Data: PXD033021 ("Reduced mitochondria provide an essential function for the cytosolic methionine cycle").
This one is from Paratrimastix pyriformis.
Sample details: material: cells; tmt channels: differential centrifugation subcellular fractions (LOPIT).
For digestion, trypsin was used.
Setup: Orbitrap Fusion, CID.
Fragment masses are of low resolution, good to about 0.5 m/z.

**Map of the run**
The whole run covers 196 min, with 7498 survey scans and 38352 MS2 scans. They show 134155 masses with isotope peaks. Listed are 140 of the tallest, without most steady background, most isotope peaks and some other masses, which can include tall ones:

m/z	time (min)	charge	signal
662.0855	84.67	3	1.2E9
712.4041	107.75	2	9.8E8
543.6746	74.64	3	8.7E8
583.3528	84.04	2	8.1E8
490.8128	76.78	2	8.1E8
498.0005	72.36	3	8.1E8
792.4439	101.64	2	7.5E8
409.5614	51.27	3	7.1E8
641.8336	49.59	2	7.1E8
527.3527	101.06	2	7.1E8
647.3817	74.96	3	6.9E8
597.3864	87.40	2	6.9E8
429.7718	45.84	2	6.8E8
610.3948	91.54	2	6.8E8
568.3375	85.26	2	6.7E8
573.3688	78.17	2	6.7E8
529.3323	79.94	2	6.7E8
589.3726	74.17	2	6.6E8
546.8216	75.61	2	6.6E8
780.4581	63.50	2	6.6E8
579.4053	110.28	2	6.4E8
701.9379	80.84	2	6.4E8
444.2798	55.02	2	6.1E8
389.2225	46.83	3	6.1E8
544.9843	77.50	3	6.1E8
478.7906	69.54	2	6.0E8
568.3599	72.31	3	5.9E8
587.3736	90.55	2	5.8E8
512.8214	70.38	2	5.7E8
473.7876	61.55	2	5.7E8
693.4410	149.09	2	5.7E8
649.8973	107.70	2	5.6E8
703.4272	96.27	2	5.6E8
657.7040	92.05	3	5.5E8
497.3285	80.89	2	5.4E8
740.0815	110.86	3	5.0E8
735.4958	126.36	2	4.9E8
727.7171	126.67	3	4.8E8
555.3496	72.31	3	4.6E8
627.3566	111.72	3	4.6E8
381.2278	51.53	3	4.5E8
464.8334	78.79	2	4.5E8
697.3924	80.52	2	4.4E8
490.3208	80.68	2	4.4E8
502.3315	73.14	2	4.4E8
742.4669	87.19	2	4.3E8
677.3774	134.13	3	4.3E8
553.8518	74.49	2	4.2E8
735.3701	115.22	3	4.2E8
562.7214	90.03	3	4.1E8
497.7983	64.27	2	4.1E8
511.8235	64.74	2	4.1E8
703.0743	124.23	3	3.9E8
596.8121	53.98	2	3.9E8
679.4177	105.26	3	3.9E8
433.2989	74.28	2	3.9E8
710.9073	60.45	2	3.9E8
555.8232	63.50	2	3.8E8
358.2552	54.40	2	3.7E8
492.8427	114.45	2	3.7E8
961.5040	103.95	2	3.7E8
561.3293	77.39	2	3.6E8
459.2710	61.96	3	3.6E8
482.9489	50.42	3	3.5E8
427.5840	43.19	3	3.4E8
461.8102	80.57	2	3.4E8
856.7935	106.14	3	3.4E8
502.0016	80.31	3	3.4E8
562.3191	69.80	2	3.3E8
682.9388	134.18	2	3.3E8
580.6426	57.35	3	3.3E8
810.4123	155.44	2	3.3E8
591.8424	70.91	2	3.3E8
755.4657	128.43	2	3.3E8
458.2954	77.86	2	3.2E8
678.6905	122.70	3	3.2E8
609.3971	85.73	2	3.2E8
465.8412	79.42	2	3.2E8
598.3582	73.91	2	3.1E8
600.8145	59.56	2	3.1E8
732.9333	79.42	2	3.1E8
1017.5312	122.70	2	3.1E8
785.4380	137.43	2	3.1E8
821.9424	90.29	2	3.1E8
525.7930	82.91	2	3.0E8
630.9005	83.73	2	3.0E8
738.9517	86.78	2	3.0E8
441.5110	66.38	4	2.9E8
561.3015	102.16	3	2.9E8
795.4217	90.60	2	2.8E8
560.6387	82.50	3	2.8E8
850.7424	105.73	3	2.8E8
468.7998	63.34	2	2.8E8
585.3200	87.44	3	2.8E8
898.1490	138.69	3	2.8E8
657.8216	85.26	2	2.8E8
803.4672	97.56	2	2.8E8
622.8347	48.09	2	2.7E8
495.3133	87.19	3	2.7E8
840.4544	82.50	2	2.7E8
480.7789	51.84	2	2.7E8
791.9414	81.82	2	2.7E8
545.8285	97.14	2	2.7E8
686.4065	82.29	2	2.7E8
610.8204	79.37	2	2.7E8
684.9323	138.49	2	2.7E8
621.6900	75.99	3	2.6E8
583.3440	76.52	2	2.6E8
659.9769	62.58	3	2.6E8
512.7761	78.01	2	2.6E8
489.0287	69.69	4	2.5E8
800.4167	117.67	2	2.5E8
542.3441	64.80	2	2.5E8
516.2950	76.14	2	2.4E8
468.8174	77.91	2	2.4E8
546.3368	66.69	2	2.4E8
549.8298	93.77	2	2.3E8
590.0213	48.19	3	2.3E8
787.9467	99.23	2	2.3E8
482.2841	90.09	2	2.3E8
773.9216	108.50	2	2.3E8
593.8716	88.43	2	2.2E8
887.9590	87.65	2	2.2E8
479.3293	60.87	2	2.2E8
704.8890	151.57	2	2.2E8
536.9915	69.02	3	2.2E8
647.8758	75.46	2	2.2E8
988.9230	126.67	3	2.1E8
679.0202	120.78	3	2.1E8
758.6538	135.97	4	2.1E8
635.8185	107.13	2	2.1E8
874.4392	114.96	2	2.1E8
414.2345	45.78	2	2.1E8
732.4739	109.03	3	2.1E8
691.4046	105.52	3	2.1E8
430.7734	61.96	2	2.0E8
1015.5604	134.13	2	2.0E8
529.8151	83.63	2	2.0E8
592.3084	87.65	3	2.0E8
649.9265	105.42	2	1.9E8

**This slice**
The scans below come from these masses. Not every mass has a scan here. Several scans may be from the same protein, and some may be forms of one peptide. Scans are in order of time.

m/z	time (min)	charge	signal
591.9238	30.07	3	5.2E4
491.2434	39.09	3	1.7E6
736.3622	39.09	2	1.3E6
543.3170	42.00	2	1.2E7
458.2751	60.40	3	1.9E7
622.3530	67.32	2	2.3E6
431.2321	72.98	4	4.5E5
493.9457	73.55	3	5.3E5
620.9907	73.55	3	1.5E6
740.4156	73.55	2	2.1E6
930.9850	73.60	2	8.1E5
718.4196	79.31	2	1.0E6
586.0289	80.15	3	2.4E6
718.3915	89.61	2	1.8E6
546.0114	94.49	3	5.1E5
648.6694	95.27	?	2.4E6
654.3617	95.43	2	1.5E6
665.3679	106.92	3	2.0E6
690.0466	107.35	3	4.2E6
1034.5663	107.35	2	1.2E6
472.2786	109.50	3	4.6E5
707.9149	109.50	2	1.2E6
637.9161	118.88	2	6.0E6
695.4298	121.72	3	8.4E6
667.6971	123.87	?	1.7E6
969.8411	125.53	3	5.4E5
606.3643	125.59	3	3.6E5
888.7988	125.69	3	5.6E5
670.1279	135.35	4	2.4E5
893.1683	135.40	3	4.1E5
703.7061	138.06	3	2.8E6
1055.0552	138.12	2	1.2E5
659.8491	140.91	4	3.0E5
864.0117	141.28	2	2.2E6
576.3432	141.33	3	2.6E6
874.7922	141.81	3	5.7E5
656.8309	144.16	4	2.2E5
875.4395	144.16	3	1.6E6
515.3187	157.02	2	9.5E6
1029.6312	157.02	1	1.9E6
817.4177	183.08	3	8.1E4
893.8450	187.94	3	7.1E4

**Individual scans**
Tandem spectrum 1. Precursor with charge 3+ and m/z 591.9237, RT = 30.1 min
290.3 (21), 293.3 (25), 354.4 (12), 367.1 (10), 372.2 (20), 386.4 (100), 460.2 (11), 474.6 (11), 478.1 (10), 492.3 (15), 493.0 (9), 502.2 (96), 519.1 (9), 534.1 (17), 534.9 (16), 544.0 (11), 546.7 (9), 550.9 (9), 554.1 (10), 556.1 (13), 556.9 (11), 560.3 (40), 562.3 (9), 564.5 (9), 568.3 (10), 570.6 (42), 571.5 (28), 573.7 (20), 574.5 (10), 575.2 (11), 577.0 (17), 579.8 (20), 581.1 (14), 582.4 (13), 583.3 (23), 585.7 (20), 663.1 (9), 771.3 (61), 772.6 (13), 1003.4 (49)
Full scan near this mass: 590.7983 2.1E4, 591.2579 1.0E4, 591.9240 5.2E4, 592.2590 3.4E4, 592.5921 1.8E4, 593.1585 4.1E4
Explained peaks: y2 = 290.3 | y4 = 534.1 | y5 = 663.1 | y9 = 1003.4 | y9^2 = 502.2 | b1 = 367.1 | b3^2 = 293.3 | b5 = 771.3 | b5^2 = 386.4 | b7^2 = 492.3 | b9^2 = 556.1
Putative peptide: (tmt)-HAM(ox)GEPDGAEEDDR 99%

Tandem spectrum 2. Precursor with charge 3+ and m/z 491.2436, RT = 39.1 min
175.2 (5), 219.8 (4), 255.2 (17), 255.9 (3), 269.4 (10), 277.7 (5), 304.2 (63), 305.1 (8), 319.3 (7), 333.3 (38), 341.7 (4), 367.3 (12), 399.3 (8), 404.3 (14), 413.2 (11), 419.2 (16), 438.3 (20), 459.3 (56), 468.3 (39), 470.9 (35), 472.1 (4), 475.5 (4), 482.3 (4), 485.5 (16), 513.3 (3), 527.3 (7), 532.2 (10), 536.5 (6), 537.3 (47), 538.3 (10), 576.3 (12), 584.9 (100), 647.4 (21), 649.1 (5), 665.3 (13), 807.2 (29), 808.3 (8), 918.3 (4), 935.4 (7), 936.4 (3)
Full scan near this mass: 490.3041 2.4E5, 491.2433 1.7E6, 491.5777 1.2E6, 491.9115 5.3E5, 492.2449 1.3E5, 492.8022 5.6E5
Explained peaks: y1 = 175.2 | y2 = 304.2 | y3 = 419.2 | y4 = 532.2 | y6 = 807.2 | y7 = 935.4 | y7^2 = 468.3 | b1 = 367.3 | b2 = 438.3 | b2^2 = 219.8 | b3 = 537.3 | b3^2 = 269.4 | b4 = 665.3 | b4^2 = 333.3 | b5^2 = 413.2 | b6^2 = 470.9 | b7^2 = 527.3 | b8^2 = 584.9 | y7-NH3 = 918.3 | y7-H2O^2 = 459.3 | y6^2 or b5-H2O^2 = 404.3 | y5 or b4-H2O = 647.4 | precursor-H2O^3 = 485.5 | b3 13C = 538.3 | y6 13C = 808.3 | y7 13C = 936.4
Putative peptide: (tmt)-HAVQC(cam)DIDER 99%

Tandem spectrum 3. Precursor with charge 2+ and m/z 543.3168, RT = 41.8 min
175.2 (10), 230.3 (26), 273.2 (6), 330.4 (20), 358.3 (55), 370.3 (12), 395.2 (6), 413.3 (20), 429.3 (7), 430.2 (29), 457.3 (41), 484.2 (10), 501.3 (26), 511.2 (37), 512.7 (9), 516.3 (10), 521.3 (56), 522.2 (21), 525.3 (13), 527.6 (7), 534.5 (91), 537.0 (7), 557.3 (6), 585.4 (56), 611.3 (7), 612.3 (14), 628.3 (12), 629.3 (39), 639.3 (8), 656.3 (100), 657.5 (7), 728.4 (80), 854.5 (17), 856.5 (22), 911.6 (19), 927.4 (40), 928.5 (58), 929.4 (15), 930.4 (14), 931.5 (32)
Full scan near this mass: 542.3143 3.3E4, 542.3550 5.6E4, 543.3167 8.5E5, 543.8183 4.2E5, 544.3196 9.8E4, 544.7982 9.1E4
Explained peaks: y1 = 175.2 | y4 = 430.2 | y5 = 501.3 | y6 = 629.3 | y7 = 728.4 | b1 = 358.3 | b2 = 457.3 | b3 = 585.4 | b4 = 656.3 | b6 = 854.5 | b7 = 911.6 | y6-H2O = 611.3 | y6-NH3 = 612.3 | a1 = 330.4 | a2 = 429.3 | a3 = 557.3 | precursor-H2O^2 = 534.5 | b4 13C = 657.5
Putative peptide: (tmt)-QVQAPTGR 99%

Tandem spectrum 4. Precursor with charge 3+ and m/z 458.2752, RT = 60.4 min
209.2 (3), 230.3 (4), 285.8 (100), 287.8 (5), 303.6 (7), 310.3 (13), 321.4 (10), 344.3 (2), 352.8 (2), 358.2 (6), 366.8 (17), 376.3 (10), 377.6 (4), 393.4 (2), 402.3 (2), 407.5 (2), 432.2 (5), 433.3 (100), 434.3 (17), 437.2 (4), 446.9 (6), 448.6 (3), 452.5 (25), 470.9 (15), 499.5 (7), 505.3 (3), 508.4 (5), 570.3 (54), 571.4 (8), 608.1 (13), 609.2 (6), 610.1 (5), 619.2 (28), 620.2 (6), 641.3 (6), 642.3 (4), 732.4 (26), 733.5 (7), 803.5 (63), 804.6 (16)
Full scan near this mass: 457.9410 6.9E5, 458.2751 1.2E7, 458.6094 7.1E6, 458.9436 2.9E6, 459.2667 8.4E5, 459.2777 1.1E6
Explained peaks: y1 = 376.3 | y2 = 433.3 | y3 = 570.3 | y3^2 = 285.8 | y4 = 641.3 | y4^2 = 321.4 | y7^2 = 508.4 | b2 = 505.3 | b3 = 619.2 | b3^2 = 310.3 | b4 = 732.4 | b4^2 = 366.8 | b5 = 803.5 | b5^2 = 402.3 | b6^2 = 470.9 | precursor-H2O^3 = 452.5 | y2 13C = 434.3 | y3 13C = 571.4 | b3 13C = 620.2 | b4 13C = 733.5 | b5 13C = 804.6
Putative peptide: (tmt)-QFNLAHGK(tmt) 99%

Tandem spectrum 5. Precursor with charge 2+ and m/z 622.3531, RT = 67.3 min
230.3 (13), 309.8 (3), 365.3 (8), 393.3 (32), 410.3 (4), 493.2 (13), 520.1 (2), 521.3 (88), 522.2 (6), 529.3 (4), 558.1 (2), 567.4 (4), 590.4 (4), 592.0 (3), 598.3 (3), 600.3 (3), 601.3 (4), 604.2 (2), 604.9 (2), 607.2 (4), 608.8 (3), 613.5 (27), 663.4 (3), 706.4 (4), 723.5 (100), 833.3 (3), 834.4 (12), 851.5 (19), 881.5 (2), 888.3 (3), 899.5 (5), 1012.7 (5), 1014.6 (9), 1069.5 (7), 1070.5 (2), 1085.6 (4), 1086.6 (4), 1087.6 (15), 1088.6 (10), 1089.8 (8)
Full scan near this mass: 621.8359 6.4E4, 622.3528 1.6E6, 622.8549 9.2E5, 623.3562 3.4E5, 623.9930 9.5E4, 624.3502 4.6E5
Explained peaks: y5 = 529.3 | y7 = 723.5 | y8 = 851.5 | b1 = 393.3 | b2 = 521.3 | b6 = 899.5 | b7 = 1012.7 | b8 = 1069.5 | y7-NH3 = 706.4 | y8-NH3 = 834.4 | b3-H2O = 600.3 | b3-NH3 = 601.3 | b6-H2O = 881.5 | a1 = 365.3 | a2 = 493.2 | a3 = 590.4 | precursor-H2O^2 = 613.5 | b2 13C = 522.2 | b8 13C = 1070.5
Putative peptide: (tmt)-YQPPPSLGR 99%

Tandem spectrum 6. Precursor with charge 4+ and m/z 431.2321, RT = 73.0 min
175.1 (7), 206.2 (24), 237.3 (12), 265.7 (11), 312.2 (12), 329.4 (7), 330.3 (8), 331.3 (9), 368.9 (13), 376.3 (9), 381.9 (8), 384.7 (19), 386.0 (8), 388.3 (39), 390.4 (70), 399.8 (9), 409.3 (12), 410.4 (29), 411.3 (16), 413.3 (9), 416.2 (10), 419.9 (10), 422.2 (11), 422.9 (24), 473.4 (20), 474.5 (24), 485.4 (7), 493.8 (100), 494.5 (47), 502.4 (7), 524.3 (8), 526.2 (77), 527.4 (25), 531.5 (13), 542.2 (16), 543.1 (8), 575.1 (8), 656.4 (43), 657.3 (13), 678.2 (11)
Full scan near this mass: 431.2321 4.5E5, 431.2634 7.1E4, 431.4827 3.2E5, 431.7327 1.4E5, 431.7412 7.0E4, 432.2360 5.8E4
Explained peaks: y1 = 175.1 | y2 = 312.2 | y3^2 = 206.2 | y4 = 526.2 | y6^2 = 368.9 | y8^2 = 474.5 | y9^2 = 531.5 | b2 = 524.3 | b3^2 = 331.3 | b4^2 = 388.3 | b6^2 = 493.8 | b7^2 = 542.2 | b9^2 = 656.4 | y4 13C = 527.4
Putative peptide: (tmt)-FFHNPNPIDVHR 99%

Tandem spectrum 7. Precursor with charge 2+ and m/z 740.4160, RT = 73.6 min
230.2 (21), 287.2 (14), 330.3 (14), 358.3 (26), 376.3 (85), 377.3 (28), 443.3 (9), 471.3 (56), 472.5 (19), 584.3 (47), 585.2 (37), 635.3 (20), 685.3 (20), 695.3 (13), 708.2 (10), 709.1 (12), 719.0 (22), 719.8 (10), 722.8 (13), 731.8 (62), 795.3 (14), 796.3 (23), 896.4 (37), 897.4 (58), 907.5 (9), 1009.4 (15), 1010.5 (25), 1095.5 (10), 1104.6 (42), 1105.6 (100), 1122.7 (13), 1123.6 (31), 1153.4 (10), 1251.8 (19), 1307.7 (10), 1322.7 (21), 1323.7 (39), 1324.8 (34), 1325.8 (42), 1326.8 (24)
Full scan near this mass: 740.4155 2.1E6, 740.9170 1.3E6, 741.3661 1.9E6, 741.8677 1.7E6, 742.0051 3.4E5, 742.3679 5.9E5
Explained peaks: y1 = 376.3 | y4 = 635.3 | y5 = 795.3 | y6 = 896.4 | y7 = 1009.4 | y8 = 1122.7 | b1 = 287.2 | b3 = 471.3 | b4 = 584.3 | b5 = 685.3 | b9 = 1104.6 | y8-NH3 = 1105.6 | a2 = 330.3 | a3 = 443.3 | b2 or y1-H2O = 358.3 | y1 13C = 377.3 | b3 13C = 472.5
Putative peptide: (tmt)-GALITC(cam)GSDK(tmt) 99%

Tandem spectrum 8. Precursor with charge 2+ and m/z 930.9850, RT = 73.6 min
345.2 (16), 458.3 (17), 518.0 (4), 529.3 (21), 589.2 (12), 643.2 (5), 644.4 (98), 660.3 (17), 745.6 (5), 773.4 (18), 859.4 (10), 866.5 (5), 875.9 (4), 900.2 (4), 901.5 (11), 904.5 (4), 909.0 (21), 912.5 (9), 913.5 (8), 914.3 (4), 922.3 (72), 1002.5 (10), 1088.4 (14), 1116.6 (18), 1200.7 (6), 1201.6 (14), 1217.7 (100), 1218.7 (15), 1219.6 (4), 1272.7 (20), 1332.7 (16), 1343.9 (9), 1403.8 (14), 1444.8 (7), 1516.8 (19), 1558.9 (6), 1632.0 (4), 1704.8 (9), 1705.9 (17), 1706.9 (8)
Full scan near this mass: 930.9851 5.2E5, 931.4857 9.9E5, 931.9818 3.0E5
Explained peaks: y5 = 589.2 | y6 = 660.3 | y7 = 773.4 | y8 = 901.5 | y9 = 1002.5 | y10 = 1116.6 | y11 = 1217.7 | y12 = 1332.7 | y13 = 1403.8 | y14 = 1516.8 | b1 = 345.2 | b2 = 458.3 | b3 = 529.3 | b4 = 644.4 | b6 = 859.4 | b8 = 1088.4 | b9 = 1201.6 | b10 = 1272.7 | b12 = 1444.8 | b13 = 1558.9 | y6-NH3 = 643.2 | y11-NH3 = 1200.7 | precursor-H2O^2 = 922.3 | y11 13C = 1218.7
Putative peptide: (tmt)-DLADTNTQLAATNQR 99%

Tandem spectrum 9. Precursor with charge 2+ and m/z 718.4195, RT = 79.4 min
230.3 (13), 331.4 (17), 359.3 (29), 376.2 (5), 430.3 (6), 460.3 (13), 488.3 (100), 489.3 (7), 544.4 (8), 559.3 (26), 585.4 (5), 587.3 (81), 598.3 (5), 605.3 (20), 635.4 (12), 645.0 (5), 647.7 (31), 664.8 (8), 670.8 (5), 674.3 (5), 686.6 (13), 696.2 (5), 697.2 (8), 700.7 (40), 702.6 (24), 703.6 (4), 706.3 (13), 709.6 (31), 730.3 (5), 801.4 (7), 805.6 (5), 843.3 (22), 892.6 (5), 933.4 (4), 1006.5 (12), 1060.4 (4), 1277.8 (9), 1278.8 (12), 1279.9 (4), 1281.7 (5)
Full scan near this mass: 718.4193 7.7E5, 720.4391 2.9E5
Explained peaks: y1 = 376.2 | y4 = 635.4 | y5 = 706.3 | y6 = 892.6 | y7 = 1006.5 | b1 = 331.4 | b3 = 544.4 | b4 = 730.3 | b5 = 801.4 | b8 = 1060.4 | y1-NH3 = 359.3 | precursor-H2O^2 = 709.6
Putative peptide: (tmt)-TVNWASTAK(tmt) 99%

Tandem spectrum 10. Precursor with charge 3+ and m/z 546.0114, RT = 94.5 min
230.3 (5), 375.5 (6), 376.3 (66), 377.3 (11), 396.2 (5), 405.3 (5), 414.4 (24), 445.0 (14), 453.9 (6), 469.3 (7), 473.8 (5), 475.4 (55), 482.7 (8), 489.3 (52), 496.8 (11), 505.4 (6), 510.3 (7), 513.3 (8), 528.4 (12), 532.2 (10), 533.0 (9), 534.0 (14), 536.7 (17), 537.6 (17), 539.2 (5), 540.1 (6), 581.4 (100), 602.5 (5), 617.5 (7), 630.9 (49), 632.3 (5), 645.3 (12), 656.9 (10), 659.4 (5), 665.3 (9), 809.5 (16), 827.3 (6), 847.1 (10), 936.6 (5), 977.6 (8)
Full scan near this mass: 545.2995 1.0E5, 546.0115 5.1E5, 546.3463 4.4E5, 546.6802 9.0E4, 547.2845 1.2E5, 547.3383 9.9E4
Explained peaks: y1 = 376.3 | y2 = 475.4 | y6^2 = 414.4 | b3 = 469.3 | b5 = 665.3 | b7 = 809.5 | b8^2 = 453.9 | b9 = 977.6 | b9^2 = 489.3 | b11^2 = 581.4 | b12^2 = 630.9 | y3-H2O = 528.4 | b7-H2O^2 = 396.2 | b8-H2O^2 = 445.0 | b10-H2O^2 = 536.7 | precursor-H2O^3 = 540.1 | y1 13C = 377.3
Putative peptide: (tmt)-APAPVGSPALAVK(tmt) 99%

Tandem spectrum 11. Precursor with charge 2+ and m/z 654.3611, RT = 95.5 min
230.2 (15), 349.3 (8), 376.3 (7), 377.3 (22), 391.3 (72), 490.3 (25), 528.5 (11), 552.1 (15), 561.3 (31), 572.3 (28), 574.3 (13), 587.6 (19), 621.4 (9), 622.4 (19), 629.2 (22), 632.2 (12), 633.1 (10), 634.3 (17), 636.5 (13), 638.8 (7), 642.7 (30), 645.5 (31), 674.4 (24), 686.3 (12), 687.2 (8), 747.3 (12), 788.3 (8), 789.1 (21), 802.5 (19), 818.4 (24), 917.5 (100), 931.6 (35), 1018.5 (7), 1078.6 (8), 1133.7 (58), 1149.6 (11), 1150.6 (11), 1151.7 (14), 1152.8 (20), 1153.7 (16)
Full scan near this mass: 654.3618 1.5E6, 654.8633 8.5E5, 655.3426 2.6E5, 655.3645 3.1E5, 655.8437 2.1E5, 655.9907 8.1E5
Explained peaks: y3 = 391.3 | y5 = 634.3 | y6 = 747.3 | y7 = 818.4 | y8 = 931.6 | b1 = 377.3 | b2 = 490.3 | b3 = 561.3 | b4 = 674.4 | b5 = 802.5 | b6 = 917.5 | b7 = 1018.5 | b8 = 1133.7 | a1 = 349.3 | precursor-H2O^2 = 645.5
Putative peptide: (tmt)-FLAIQDTDR 99%

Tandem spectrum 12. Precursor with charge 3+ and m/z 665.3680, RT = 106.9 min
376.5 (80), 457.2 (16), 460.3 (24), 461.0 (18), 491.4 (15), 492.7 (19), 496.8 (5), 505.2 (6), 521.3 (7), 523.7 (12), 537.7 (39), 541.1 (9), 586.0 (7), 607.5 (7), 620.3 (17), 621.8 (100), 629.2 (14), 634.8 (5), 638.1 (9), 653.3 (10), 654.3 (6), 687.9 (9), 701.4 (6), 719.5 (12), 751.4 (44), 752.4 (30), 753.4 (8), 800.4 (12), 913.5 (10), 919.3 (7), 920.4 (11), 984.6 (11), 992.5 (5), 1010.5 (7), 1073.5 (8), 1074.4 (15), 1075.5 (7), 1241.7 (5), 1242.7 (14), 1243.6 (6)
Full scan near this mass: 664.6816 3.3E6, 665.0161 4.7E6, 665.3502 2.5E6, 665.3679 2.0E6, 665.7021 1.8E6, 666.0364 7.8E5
Explained peaks: y2 = 505.2 | y3 = 620.3 | y4 = 719.5 | y7 = 1010.5 | y8^2 = 541.1 | b6 = 800.4 | b7 = 913.5 | b7^2 = 457.2 | b8 = 984.6 | b8^2 = 492.7 | b9^2 = 521.3 | b12^2 = 687.9 | y7-H2O = 992.5 | y7-H2O^2 = 496.8 | b11-H2O^2 = 629.2
Putative peptide: (tmt)-VSDGLVLAGSM(ox)VDEK(tmt) 98%

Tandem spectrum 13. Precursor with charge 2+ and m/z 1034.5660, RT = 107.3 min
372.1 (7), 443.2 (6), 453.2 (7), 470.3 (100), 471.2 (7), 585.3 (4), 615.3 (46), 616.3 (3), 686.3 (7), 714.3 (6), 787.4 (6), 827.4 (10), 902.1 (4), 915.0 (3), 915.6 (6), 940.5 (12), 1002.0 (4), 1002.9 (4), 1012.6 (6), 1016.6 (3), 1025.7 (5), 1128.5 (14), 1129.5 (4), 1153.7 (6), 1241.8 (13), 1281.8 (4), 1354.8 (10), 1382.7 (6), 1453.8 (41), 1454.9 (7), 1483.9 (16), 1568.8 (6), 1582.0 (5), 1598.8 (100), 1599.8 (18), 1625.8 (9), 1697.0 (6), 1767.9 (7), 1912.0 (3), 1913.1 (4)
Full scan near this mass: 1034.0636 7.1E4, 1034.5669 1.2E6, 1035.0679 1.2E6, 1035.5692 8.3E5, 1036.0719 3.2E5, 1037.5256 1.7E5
Explained peaks: y4 = 470.3 | y5 = 585.3 | y6 = 714.3 | y7 = 827.4 | y8 = 940.5 | y10 = 1153.7 | y11 = 1281.8 | y12 = 1382.7 | y13 = 1453.8 | y14 = 1568.8 | y15 = 1625.8 | y16 = 1697.0 | y17 = 1767.9 | b2 = 372.1 | b3 = 443.2 | b5 = 615.3 | b6 = 686.3 | b7 = 787.4 | b8 = 915.6 | b10 = 1128.5 | b11 = 1241.8 | b12 = 1354.8 | b13 = 1483.9 | b14 = 1598.8 | y4-NH3 = 453.2 | b9-NH3 = 1012.6 | precursor-H2O^2 = 1025.7 | y4 13C = 471.2 | b5 13C = 616.3 | b10 13C = 1129.5 | y13 13C = 1454.9 | b14 13C = 1599.8
Putative peptide: (tmt)-AAAGDATQNVLLEDPVVR 99%

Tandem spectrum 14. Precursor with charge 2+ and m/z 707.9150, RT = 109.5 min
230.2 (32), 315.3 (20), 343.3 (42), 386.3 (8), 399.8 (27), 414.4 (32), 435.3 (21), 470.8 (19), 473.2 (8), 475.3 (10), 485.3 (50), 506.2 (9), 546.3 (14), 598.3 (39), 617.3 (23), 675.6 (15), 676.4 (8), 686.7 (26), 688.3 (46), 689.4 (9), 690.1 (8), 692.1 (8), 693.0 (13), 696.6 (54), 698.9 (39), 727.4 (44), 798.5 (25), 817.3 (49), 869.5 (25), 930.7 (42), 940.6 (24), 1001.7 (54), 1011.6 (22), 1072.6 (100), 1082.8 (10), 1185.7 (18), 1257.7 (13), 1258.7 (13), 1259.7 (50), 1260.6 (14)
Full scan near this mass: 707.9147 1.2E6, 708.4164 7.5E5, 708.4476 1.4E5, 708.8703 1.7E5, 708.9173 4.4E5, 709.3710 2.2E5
Explained peaks: y5 = 475.3 | y6 = 546.3 | y7 = 617.3 | y8 = 688.3 | y9 = 817.3 | y10 = 930.7 | y11 = 1001.7 | y12 = 1072.6 | b1 = 343.3 | b2 = 414.4 | b3 = 485.3 | b4 = 598.3 | b5 = 727.4 | b6 = 798.5 | b7 = 869.5 | b8 = 940.6 | b9 = 1011.6 | b10 = 1082.8 | a1 = 315.3 | a2 = 386.3 | precursor-H2O^2 = 698.9 | y8 13C = 689.4
Putative peptide: (tmt)-LAALEAAAAASAR 99%

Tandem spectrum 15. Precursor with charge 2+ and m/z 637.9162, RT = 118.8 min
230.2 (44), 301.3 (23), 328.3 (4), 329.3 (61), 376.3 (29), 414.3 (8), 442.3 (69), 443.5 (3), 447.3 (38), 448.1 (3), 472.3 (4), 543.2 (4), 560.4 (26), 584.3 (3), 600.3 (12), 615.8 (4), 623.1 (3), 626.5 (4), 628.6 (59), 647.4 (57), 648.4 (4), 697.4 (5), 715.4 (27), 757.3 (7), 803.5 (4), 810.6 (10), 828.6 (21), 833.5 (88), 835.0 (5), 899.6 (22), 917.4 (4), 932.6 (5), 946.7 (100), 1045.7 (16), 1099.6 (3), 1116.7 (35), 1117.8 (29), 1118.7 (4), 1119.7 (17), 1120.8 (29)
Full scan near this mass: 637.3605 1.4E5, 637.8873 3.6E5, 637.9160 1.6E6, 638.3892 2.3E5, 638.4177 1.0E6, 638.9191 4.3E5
Explained peaks: y1 = 376.3 | y2 = 447.3 | y3 = 560.4 | y4 = 647.4 | y5 = 833.5 | y6 = 946.7 | b1 = 329.3 | b2 = 442.3 | b3 = 628.6 | b4 = 715.4 | b5 = 828.6 | b6 = 899.6 | b4-H2O = 697.4 | b5-H2O = 810.6 | a1 = 301.3 | a2 = 414.3 | a3 = 600.3 | b2 13C = 443.5 | y2 13C = 448.1 | y4 13C = 648.4
Putative peptide: (tmt)-VLWSLAK(tmt) 99%

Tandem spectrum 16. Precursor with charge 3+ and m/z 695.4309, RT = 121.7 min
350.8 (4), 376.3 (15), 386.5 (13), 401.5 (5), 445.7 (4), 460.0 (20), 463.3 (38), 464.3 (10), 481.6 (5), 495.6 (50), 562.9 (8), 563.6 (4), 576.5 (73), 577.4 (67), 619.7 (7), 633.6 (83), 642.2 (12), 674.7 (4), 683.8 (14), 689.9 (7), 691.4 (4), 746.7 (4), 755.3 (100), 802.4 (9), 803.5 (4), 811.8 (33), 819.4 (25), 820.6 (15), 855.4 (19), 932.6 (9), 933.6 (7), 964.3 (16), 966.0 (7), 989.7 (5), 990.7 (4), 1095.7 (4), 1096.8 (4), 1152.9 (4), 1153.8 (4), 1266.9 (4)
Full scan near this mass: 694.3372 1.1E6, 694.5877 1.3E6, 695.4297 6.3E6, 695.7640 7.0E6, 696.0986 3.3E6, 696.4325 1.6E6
Explained peaks: y1 = 376.3 | y2 = 463.3 | y3 = 576.5 | y4 = 691.4 | y5 = 819.4 | y6 = 932.6 | y7 = 1095.7 | b2^2 = 350.8 | b3^2 = 386.5 | b4^2 = 460.0 | b5 = 989.7 | b5^2 = 495.6 | b6 = 1152.9 | b7^2 = 633.6 | b9^2 = 755.3 | b10^2 = 811.8 | b11^2 = 855.4 | y5-NH3 or b10-H2O^2 = 802.4 | y2 13C = 464.3 | y5 13C = 820.6
Putative peptide: (tmt)-K(tmt)LAFAYLQDLSK(tmt) 99%

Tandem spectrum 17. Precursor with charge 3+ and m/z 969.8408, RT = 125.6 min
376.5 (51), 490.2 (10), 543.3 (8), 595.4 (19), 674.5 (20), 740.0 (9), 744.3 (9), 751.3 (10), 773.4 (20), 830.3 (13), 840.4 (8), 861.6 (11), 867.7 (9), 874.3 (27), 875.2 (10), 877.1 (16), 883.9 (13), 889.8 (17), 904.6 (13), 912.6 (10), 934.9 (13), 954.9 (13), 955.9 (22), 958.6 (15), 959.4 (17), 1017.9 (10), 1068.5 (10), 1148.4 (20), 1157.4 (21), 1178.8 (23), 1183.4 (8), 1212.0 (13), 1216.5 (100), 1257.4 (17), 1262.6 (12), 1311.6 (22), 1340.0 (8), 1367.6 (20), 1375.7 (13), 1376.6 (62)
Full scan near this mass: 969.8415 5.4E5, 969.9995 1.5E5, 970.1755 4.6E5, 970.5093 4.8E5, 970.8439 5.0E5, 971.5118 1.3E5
Explained peaks: y5 = 595.4 | y6 = 751.3 | y6^2 = 376.5 | y8^2 = 490.2 | y12^2 = 740.0 | y14^2 = 840.4 | y15^2 = 904.6 | y17^2 = 1017.9 | y18^2 = 1068.5 | y20^2 = 1183.4 | y21^2 = 1212.0 | y24^2 = 1311.6 | b5 = 543.3 | b7 = 773.4 | b8 = 874.3 | b20^2 = 1157.4 | b22^2 = 1262.6 | b24^2 = 1367.6 | b8 13C = 875.2
Putative peptide: (tmt)-GGAAGMVTPEEAEELQELDRPLPLR 99%

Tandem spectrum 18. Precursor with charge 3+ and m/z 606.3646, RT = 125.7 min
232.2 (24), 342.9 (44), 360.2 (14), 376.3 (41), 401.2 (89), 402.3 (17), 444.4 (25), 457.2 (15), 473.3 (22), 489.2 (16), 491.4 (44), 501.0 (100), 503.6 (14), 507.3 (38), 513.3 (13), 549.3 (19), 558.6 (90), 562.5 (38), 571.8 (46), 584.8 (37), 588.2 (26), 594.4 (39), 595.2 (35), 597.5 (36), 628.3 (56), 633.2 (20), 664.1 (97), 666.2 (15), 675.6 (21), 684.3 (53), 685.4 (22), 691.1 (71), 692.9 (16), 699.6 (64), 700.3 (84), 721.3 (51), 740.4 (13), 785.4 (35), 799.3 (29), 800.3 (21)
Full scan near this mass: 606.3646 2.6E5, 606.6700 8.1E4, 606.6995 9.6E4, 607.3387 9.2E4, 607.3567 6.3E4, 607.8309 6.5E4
Explained peaks: y1 = 376.3 | y2 = 491.4 | y3 = 562.5 | y4 = 675.6 | b5 = 699.6 | b9^2 = 507.3 | b10^2 = 571.8 | b11^2 = 628.3 | b12^2 = 664.1 | b13^2 = 721.3 | a3 or y2-H2O = 473.3
Putative peptide: (tmt)-GLTVVATAAEIADK(tmt) 99%

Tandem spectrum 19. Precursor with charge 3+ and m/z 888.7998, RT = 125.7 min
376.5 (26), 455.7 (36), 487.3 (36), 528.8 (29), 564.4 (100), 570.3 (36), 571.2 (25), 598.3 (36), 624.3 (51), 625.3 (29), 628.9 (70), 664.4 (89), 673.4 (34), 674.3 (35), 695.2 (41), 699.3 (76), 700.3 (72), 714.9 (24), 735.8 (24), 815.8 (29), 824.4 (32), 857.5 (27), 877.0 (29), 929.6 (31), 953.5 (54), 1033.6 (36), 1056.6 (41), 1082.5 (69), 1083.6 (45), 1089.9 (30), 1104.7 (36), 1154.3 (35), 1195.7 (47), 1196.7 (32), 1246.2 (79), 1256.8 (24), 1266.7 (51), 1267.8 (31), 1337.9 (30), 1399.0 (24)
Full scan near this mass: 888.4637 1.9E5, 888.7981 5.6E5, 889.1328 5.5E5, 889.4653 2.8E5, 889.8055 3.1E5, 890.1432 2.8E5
Explained peaks: y4 = 487.3 | y5 = 624.3 | y7 = 824.4 | y8 = 953.5 | y9 = 1082.5 | y10 = 1195.7 | y10^2 = 598.3 | y11 = 1266.7 | y12 = 1337.9 | y20^2 = 1104.7 | b3 = 570.3 | b7 = 1056.6 | b7^2 = 528.8 | b9 = 1256.8 | b12^2 = 735.8 | b18^2 = 1089.9 | b4 or y19^3 = 699.3 | y9 13C = 1083.6 | y10 13C = 1196.7 | y11 13C = 1267.8
Putative peptide: (tmt)-NLLETQQAEAAALEEEAHQLAR 99%

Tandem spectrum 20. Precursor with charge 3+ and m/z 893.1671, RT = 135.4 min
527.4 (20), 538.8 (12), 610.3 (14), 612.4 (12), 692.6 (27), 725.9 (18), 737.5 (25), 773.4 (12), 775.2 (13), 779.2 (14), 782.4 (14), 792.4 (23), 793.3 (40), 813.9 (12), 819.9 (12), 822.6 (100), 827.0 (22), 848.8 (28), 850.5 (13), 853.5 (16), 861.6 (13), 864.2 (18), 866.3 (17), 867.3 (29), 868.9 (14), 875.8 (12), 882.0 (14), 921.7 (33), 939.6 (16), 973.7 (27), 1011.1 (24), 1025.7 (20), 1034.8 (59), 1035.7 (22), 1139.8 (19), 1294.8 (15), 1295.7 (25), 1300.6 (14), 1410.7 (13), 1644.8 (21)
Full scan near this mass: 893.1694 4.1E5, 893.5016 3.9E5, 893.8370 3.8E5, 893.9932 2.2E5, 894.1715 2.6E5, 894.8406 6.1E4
Explained peaks: y5 = 610.3 | y7 = 782.4 | y8 = 853.5 | y13 = 1294.8 | y16^2 = 822.6 | y23^3 = 793.3 | b3 = 527.4 | b5 = 737.5 | b6 = 850.5 | b7 = 921.7 | b11^2 = 692.6 | b14^2 = 827.0 | b21^2 = 1139.8 | b17-H2O^2 = 939.6 | y10 or b19-H2O^2 = 1025.7 | b8 or b19^2 = 1034.8
Putative peptide: (tmt)-AILPILALPHDGPDGDAATPLPQR 99%

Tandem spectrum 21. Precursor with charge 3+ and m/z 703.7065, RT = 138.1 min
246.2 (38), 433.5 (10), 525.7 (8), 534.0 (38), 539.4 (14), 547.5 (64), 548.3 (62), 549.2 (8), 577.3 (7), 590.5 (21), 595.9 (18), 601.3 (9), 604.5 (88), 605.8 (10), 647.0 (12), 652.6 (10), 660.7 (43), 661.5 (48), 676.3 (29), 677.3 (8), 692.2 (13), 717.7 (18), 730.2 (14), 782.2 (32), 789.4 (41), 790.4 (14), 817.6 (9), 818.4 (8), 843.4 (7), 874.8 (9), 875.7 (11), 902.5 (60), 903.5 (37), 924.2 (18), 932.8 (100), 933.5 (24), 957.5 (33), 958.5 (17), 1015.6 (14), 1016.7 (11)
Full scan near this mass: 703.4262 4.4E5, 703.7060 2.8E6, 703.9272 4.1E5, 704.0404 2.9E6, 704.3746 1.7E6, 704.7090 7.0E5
Explained peaks: y2 = 246.2 | y6 = 676.3 | y7 = 789.4 | y8 = 902.5 | y9 = 1015.6 | y10^2 = 577.3 | b3 = 601.3 | b5 = 843.4 | b6 = 957.5 | b7^2 = 548.3 | b8^2 = 604.5 | b9^2 = 660.7 | b10^2 = 717.7 | b11^2 = 782.2 | b12^2 = 817.6 | b14^2 = 932.8 | b13^2 or y15-H2O^2 = 874.8 | y6 13C = 677.3 | y7 13C = 790.4 | y8 13C = 903.5 | b6 13C = 958.5 | y9 13C = 1016.7
Putative peptide: (tmt)-LEEELNHLLLEADDAR 99%

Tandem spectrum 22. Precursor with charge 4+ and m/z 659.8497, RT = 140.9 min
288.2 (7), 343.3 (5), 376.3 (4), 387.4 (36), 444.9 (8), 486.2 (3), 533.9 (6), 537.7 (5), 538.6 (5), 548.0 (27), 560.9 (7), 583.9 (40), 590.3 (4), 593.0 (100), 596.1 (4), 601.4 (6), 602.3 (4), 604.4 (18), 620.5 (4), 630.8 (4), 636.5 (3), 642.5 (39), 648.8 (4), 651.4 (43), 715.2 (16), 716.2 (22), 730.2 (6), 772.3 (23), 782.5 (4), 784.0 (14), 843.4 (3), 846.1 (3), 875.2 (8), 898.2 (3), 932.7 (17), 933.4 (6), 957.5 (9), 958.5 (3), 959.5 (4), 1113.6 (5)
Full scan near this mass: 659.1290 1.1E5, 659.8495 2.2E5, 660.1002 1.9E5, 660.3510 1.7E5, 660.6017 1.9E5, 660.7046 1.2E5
Against scan 21, the neutral mass is about 527.27 Da heavier. Recurring here: scan 21's b3, b5, b6, b7^2, b8^2 and b14^2.
Explained peaks: y2 = 288.2 | y6^2 = 387.4 | y7^2 = 444.9 | y12^2 = 715.2 | y13^2 = 772.3 | b1 = 343.3 | b3 = 601.4 | b5 = 843.4 | b6 = 957.5 | b7^2 = 548.0 | b8^2 = 604.4 | b13^2 = 875.2 | b14^2 = 932.7 | b18^3 = 784.0 | b6 13C = 958.5
Putative peptide: (tmt)-LEEELNHLLLEADDAREELR 99%

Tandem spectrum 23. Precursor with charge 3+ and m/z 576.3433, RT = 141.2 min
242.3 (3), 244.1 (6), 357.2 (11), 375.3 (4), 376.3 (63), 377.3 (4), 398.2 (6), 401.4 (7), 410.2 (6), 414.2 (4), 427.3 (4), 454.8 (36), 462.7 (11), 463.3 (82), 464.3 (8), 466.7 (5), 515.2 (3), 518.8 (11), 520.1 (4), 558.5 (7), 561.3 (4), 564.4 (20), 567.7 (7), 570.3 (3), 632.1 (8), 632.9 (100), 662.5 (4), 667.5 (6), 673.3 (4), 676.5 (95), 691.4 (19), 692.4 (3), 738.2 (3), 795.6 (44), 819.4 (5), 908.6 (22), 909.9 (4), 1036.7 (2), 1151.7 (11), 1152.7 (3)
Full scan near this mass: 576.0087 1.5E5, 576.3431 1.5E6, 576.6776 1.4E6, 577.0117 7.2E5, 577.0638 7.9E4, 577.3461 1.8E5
Compared with scan 16, this peptide measures about 357.26 Da lighter. Recurring here: scan 16's y1, y2, y4 and y5. Shifted by that mass, divided by the ion's charge: that scan's b6 to 795.6 (b5 here), b7^2 to 454.8 (b6^2 here), b10^2 to 632.9 (b9^2 here), b11^2 to 676.5 (b10^2 here).
Explained peaks: y1 = 376.3 | y2 = 463.3 | y4 = 691.4 | y5 = 819.4 | y5^2 = 410.2 | y6^2 = 466.7 | b2 = 414.2 | b3 = 561.3 | b5 = 795.6 | b5^2 = 398.2 | b6 = 908.6 | b6^2 = 454.8 | b7 = 1036.7 | b7^2 = 518.8 | b8 = 1151.7 | b9^2 = 632.9 | b10^2 = 676.5 | y4-H2O = 673.3 | y5-H2O^2 = 401.4 | b10-H2O^2 = 667.5 | y1 13C = 377.3 | y2 13C = 464.3 | y4 13C = 692.4 | b8 13C = 1152.7
Putative peptide: (tmt)-LAFAYLQDLSK(tmt) 99%

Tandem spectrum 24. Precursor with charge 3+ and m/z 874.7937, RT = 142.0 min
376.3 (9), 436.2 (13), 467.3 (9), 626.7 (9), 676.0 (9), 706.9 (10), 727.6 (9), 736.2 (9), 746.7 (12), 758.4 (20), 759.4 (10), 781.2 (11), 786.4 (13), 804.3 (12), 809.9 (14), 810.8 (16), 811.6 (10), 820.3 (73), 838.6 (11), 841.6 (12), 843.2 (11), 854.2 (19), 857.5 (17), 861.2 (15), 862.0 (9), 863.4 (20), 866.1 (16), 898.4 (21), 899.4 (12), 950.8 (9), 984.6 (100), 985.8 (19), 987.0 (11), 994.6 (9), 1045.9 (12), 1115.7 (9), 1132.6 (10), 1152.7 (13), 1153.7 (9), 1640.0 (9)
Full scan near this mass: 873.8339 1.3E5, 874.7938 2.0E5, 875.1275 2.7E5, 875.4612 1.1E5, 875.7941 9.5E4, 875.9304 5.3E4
Explained peaks: y3 = 467.3 | y7 = 898.4 | y9 = 1132.6 | y13^2 = 736.2 | y15^2 = 820.3 | b5 = 758.4 | b7 = 984.6 | b9 = 1152.7 | b15^2 = 863.4 | b15-H2O^2 = 854.2 | b5 13C = 759.4 | y7 13C = 899.4 | b7 13C = 985.8 | b9 13C = 1153.7
Putative peptide: (tmt)-QVVSDLIPAPVAASFSQESYER 90%

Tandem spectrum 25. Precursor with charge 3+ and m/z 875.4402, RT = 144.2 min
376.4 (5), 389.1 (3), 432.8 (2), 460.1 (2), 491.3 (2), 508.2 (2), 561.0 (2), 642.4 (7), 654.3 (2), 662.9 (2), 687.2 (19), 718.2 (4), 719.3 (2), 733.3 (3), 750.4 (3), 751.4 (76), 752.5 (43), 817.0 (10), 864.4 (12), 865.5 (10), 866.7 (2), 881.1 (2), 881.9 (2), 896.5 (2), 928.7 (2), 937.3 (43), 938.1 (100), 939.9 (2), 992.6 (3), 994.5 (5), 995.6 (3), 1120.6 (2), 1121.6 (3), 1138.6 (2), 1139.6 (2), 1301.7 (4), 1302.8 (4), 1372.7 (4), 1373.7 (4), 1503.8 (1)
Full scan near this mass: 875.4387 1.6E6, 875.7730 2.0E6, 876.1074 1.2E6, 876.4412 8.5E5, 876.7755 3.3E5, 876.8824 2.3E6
Explained peaks: y2 = 491.3 | y3 = 654.3 | y4 = 751.4 | y5 = 864.4 | y6 = 992.6 | y7 = 1121.6 | b2 = 508.2 | b4 = 718.2 | b6 = 994.5 | b8 = 1138.6 | b9 = 1301.7 | b10 = 1372.7 | b10^2 = 687.2 | b11 = 1503.8 | b12^2 = 817.0 | b14^2 = 937.3 | y4-H2O = 733.3 | b9-H2O^2 = 642.4 | b14-H2O^2 = 928.7 | b4 13C = 719.3 | b6 13C = 995.6 | b8 13C = 1139.6 | b9 13C = 1302.8 | b10 13C = 1373.7
Putative peptide: (tmt)-YDPLFEGSYAMEQLPYDK(tmt) 99%

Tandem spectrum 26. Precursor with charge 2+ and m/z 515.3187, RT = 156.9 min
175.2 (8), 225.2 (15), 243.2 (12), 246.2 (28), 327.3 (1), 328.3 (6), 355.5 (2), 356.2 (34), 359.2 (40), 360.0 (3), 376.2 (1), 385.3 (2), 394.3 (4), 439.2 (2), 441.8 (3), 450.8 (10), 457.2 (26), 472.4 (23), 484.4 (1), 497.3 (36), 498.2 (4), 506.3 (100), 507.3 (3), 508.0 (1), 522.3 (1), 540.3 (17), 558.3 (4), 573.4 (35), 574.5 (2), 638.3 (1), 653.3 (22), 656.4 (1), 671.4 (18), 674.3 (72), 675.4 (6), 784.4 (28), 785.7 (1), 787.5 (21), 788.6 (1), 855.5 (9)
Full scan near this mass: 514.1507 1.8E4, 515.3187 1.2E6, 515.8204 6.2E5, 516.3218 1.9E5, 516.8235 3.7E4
Explained peaks: y1 = 175.2 | y2 = 246.2 | y3 = 359.2 | y4 = 472.4 | y5 = 573.4 | y6 = 674.3 | y7 = 787.5 | y7^2 = 394.3 | y8^2 = 450.8 | b2 = 243.2 | b3 = 356.2 | b4 = 457.2 | b5 = 558.3 | b6 = 671.4 | b7 = 784.4 | b8 = 855.5 | y6-H2O = 656.4 | y8-H2O^2 = 441.8 | b2-H2O = 225.2 | b5-H2O = 540.3 | b6-H2O = 653.3 | a3 = 328.3 | precursor-H2O^2 = 506.3 | y5 13C = 574.5 | y6 13C = 675.4 | y7 13C = 788.6
Putative peptide: (ac)-SILTTLIAR 99%

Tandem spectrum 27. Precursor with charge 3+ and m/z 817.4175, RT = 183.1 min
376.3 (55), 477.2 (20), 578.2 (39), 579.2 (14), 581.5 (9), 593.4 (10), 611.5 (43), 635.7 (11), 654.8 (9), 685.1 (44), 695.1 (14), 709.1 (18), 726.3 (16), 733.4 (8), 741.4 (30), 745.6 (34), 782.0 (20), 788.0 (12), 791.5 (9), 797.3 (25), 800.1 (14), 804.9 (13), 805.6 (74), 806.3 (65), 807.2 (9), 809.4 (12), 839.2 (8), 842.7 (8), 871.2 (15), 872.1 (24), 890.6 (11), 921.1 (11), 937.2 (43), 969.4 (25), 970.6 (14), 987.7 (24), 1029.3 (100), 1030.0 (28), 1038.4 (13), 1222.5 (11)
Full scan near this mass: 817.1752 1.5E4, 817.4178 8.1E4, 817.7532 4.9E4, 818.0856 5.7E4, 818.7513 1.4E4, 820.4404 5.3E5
Explained peaks: y1 = 376.3 | y2 = 477.2 | y3 = 578.2 | y6 = 969.4 | y12^2 = 839.2 | b10^2 = 611.5 | b11^2 = 685.1 | b12^2 = 741.4 | b13^2 = 805.6 | b15^2 = 937.2 | b16^2 = 987.7 | b17^2 = 1038.4 | b14^2 or b7-H2O = 871.2 | y3 13C = 579.2
Putative peptide: (tmt)-DGTGTIDFNAFLEMMTTK(tmt) 90%

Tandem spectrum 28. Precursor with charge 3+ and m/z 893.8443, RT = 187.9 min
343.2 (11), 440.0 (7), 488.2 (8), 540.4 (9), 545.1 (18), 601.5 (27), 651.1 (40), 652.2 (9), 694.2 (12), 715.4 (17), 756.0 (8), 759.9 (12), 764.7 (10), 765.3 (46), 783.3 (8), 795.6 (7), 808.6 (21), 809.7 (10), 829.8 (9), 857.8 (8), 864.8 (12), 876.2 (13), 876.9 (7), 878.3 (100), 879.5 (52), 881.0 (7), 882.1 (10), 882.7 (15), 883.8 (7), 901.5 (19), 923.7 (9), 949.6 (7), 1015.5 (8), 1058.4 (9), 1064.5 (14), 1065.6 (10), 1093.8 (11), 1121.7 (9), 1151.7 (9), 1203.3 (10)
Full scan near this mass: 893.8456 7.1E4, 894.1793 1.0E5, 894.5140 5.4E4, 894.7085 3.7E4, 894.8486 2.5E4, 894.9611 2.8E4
Explained peaks: y4 = 540.4 | y7 = 878.3 | y9 = 1064.5 | y10 = 1151.7 | b1 = 343.2 | b5 = 765.3 | b11^2 = 715.4 | b12^2 = 764.7 | b13^2 = 808.6 | b12-H2O^2 = 756.0 | b10^2 or y5-NH3 = 651.1 | y16^2 or b15^2 = 901.5 | y7 13C = 879.5 | y9 13C = 1065.6
Putative peptide: (tmt)-LPPDLLPILVEVSDAPLQTYTR 90%

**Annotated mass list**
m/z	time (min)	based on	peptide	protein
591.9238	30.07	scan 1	(tmt)-HAM(ox)GEPDGAEEDDR	DUF4139 domain-containing protein (A0ABQ8UQN0)
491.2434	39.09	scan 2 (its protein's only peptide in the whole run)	(tmt)-HAVQC(cam)DIDER	Spermidine synthase (A0ABQ8UKM0) (rests on one peptide)
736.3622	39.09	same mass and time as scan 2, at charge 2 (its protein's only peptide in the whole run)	(tmt)-HAVQC(cam)DIDER	Spermidine synthase (A0ABQ8UKM0) (rests on one peptide)
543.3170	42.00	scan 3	(tmt)-QVQAPTGR	DUF4139 domain-containing protein (A0ABQ8UQN0)
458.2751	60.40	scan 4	(tmt)-QFNLAHGK(tmt)	25.3 kDa vesicle transport protein (A0ABQ8UT58)
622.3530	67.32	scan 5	(tmt)-YQPPPSLGR	Aldose reductase A (A0ABQ8UHV1)
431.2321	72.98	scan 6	(tmt)-FFHNPNPIDVHR	TBC1 domain family member 31 (A0ABQ8UQ72)
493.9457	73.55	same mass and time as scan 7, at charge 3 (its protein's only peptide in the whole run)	(tmt)-GALITC(cam)GSDK(tmt)	Phospholipase A-2-activating protein (A0ABQ8UKC3) (rests on one peptide)
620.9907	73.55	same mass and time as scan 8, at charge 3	(tmt)-DLADTNTQLAATNQR	Uncharacterized protein (A0ABQ8UBL5)
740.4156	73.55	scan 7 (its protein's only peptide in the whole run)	(tmt)-GALITC(cam)GSDK(tmt)	Phospholipase A-2-activating protein (A0ABQ8UKC3) (rests on one peptide)
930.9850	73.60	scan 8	(tmt)-DLADTNTQLAATNQR	Uncharacterized protein (A0ABQ8UBL5)
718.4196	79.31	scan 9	(tmt)-TVNWASTAK(tmt)	TBC1 domain family member 31 (A0ABQ8UQ72)
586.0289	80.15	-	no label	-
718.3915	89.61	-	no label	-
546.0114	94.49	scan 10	(tmt)-APAPVGSPALAVK(tmt)	Regulator of MON1-CCZ1 complex N-terminal domain-containing protein (A0ABQ8UPP9)
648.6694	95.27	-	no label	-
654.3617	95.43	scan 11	(tmt)-FLAIQDTDR	Regulator of MON1-CCZ1 complex N-terminal domain-containing protein (A0ABQ8UPP9)
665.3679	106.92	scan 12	(tmt)-VSDGLVLAGSM(ox)VDEK(tmt)	25.3 kDa vesicle transport protein (A0ABQ8UT58)
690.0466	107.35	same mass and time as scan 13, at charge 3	(tmt)-AAAGDATQNVLLEDPVVR	Aldose reductase A (A0ABQ8UHV1)
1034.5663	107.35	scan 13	(tmt)-AAAGDATQNVLLEDPVVR	Aldose reductase A (A0ABQ8UHV1)
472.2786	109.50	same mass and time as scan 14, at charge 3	(tmt)-LAALEAAAAASAR	Uncharacterized protein (A0ABQ8UBL5)
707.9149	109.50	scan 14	(tmt)-LAALEAAAAASAR	Uncharacterized protein (A0ABQ8UBL5)
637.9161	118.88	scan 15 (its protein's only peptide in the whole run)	(tmt)-VLWSLAK(tmt)	Multi Antimicrobial Extrusion (A0ABQ8US49) (rests on one peptide)
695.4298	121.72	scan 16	(tmt)-K(tmt)LAFAYLQDLSK(tmt)	25.3 kDa vesicle transport protein (A0ABQ8UT58)
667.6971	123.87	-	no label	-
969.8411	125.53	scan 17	(tmt)-GGAAGMVTPEEAEELQELDRPLPLR	TBC1 domain family member 31 (A0ABQ8UQ72)
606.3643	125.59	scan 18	(tmt)-GLTVVATAAEIADK(tmt)	Farnesyl pyrophosphate synthase (A0ABQ8UW48)
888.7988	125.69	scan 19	(tmt)-NLLETQQAEAAALEEEAHQLAR	TBC1 domain family member 31 (A0ABQ8UQ72)
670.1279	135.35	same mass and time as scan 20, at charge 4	(tmt)-AILPILALPHDGPDGDAATPLPQR	TBC1 domain family member 31 (A0ABQ8UQ72)
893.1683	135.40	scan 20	(tmt)-AILPILALPHDGPDGDAATPLPQR	TBC1 domain family member 31 (A0ABQ8UQ72)
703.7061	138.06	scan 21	(tmt)-LEEELNHLLLEADDAR	Regulator of MON1-CCZ1 complex N-terminal domain-containing protein (A0ABQ8UPP9)
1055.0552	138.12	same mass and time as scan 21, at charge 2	(tmt)-LEEELNHLLLEADDAR	Regulator of MON1-CCZ1 complex N-terminal domain-containing protein (A0ABQ8UPP9)
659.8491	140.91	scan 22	(tmt)-LEEELNHLLLEADDAREELR	Regulator of MON1-CCZ1 complex N-terminal domain-containing protein (A0ABQ8UPP9)
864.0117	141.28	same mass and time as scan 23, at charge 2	(tmt)-LAFAYLQDLSK(tmt)	25.3 kDa vesicle transport protein (A0ABQ8UT58)
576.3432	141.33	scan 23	(tmt)-LAFAYLQDLSK(tmt)	25.3 kDa vesicle transport protein (A0ABQ8UT58)
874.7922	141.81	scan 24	(tmt)-QVVSDLIPAPVAASFSQESYER	Farnesyl pyrophosphate synthase (A0ABQ8UW48)
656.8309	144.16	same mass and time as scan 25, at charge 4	(tmt)-YDPLFEGSYAMEQLPYDK(tmt)	Regulator of MON1-CCZ1 complex N-terminal domain-containing protein (A0ABQ8UPP9)
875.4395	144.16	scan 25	(tmt)-YDPLFEGSYAMEQLPYDK(tmt)	Regulator of MON1-CCZ1 complex N-terminal domain-containing protein (A0ABQ8UPP9)
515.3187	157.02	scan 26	(ac)-SILTTLIAR	25.3 kDa vesicle transport protein (A0ABQ8UT58)
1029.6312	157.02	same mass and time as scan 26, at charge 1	(ac)-SILTTLIAR	25.3 kDa vesicle transport protein (A0ABQ8UT58)
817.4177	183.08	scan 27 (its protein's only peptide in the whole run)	(tmt)-DGTGTIDFNAFLEMMTTK(tmt)	Cell division control protein 31 (A0ABQ8UY08) (rests on one peptide)
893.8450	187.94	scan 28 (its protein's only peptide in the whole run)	(tmt)-LPPDLLPILVEVSDAPLQTYTR	Uncharacterized protein (A0ABQ8UFC1) (rests on one peptide)

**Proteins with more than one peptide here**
- Scans 1 and 3: 2 peptides of DUF4139 domain-containing protein (PAPYR_3063, A0ABQ8UQN0). These scans cover residues 185-206 of its 623 residues.
- Scans 4, 12, 16, 23 and 26: 5 peptides of 25.3 kDa vesicle transport protein (PAPYR_937, A0ABQ8UT58). These scans cover residues 2-25 and 81-100 of its 215 residues.
- Scans 5 and 13: 2 peptides of Aldose reductase A (PAPYR_6365, A0ABQ8UHV1). These scans cover residues 118-126 and 214-231 of its 309 residues.
- Scans 6, 9, 17, 19 and 20: 5 peptides of TBC1 domain family member 31 (PAPYR_2351, A0ABQ8UQ72). These scans cover residues 1525-1548, 1815-1839, 2438-2449, 2616-2637 and 4870-4878 of its 5430 residues.
- Scans 8 and 14: 2 peptides of Uncharacterized protein (PAPYR_9174, A0ABQ8UBL5). These scans cover residues 327-354 of its 559 residues.
- Scans 10, 11, 21, 22 and 25: 5 peptides of Regulator of MON1-CCZ1 complex N-terminal domain-containing protein (PAPYR_3464, A0ABQ8UPP9). These scans cover residues 247-259, 543-560, 913-932 and 3602-3610 of its 4200 residues.
- Scans 18 and 24: 2 peptides of Farnesyl pyrophosphate synthase (PAPYR_1924, A0ABQ8UW48). These scans cover residues 53-66 and 203-224 of its 454 residues.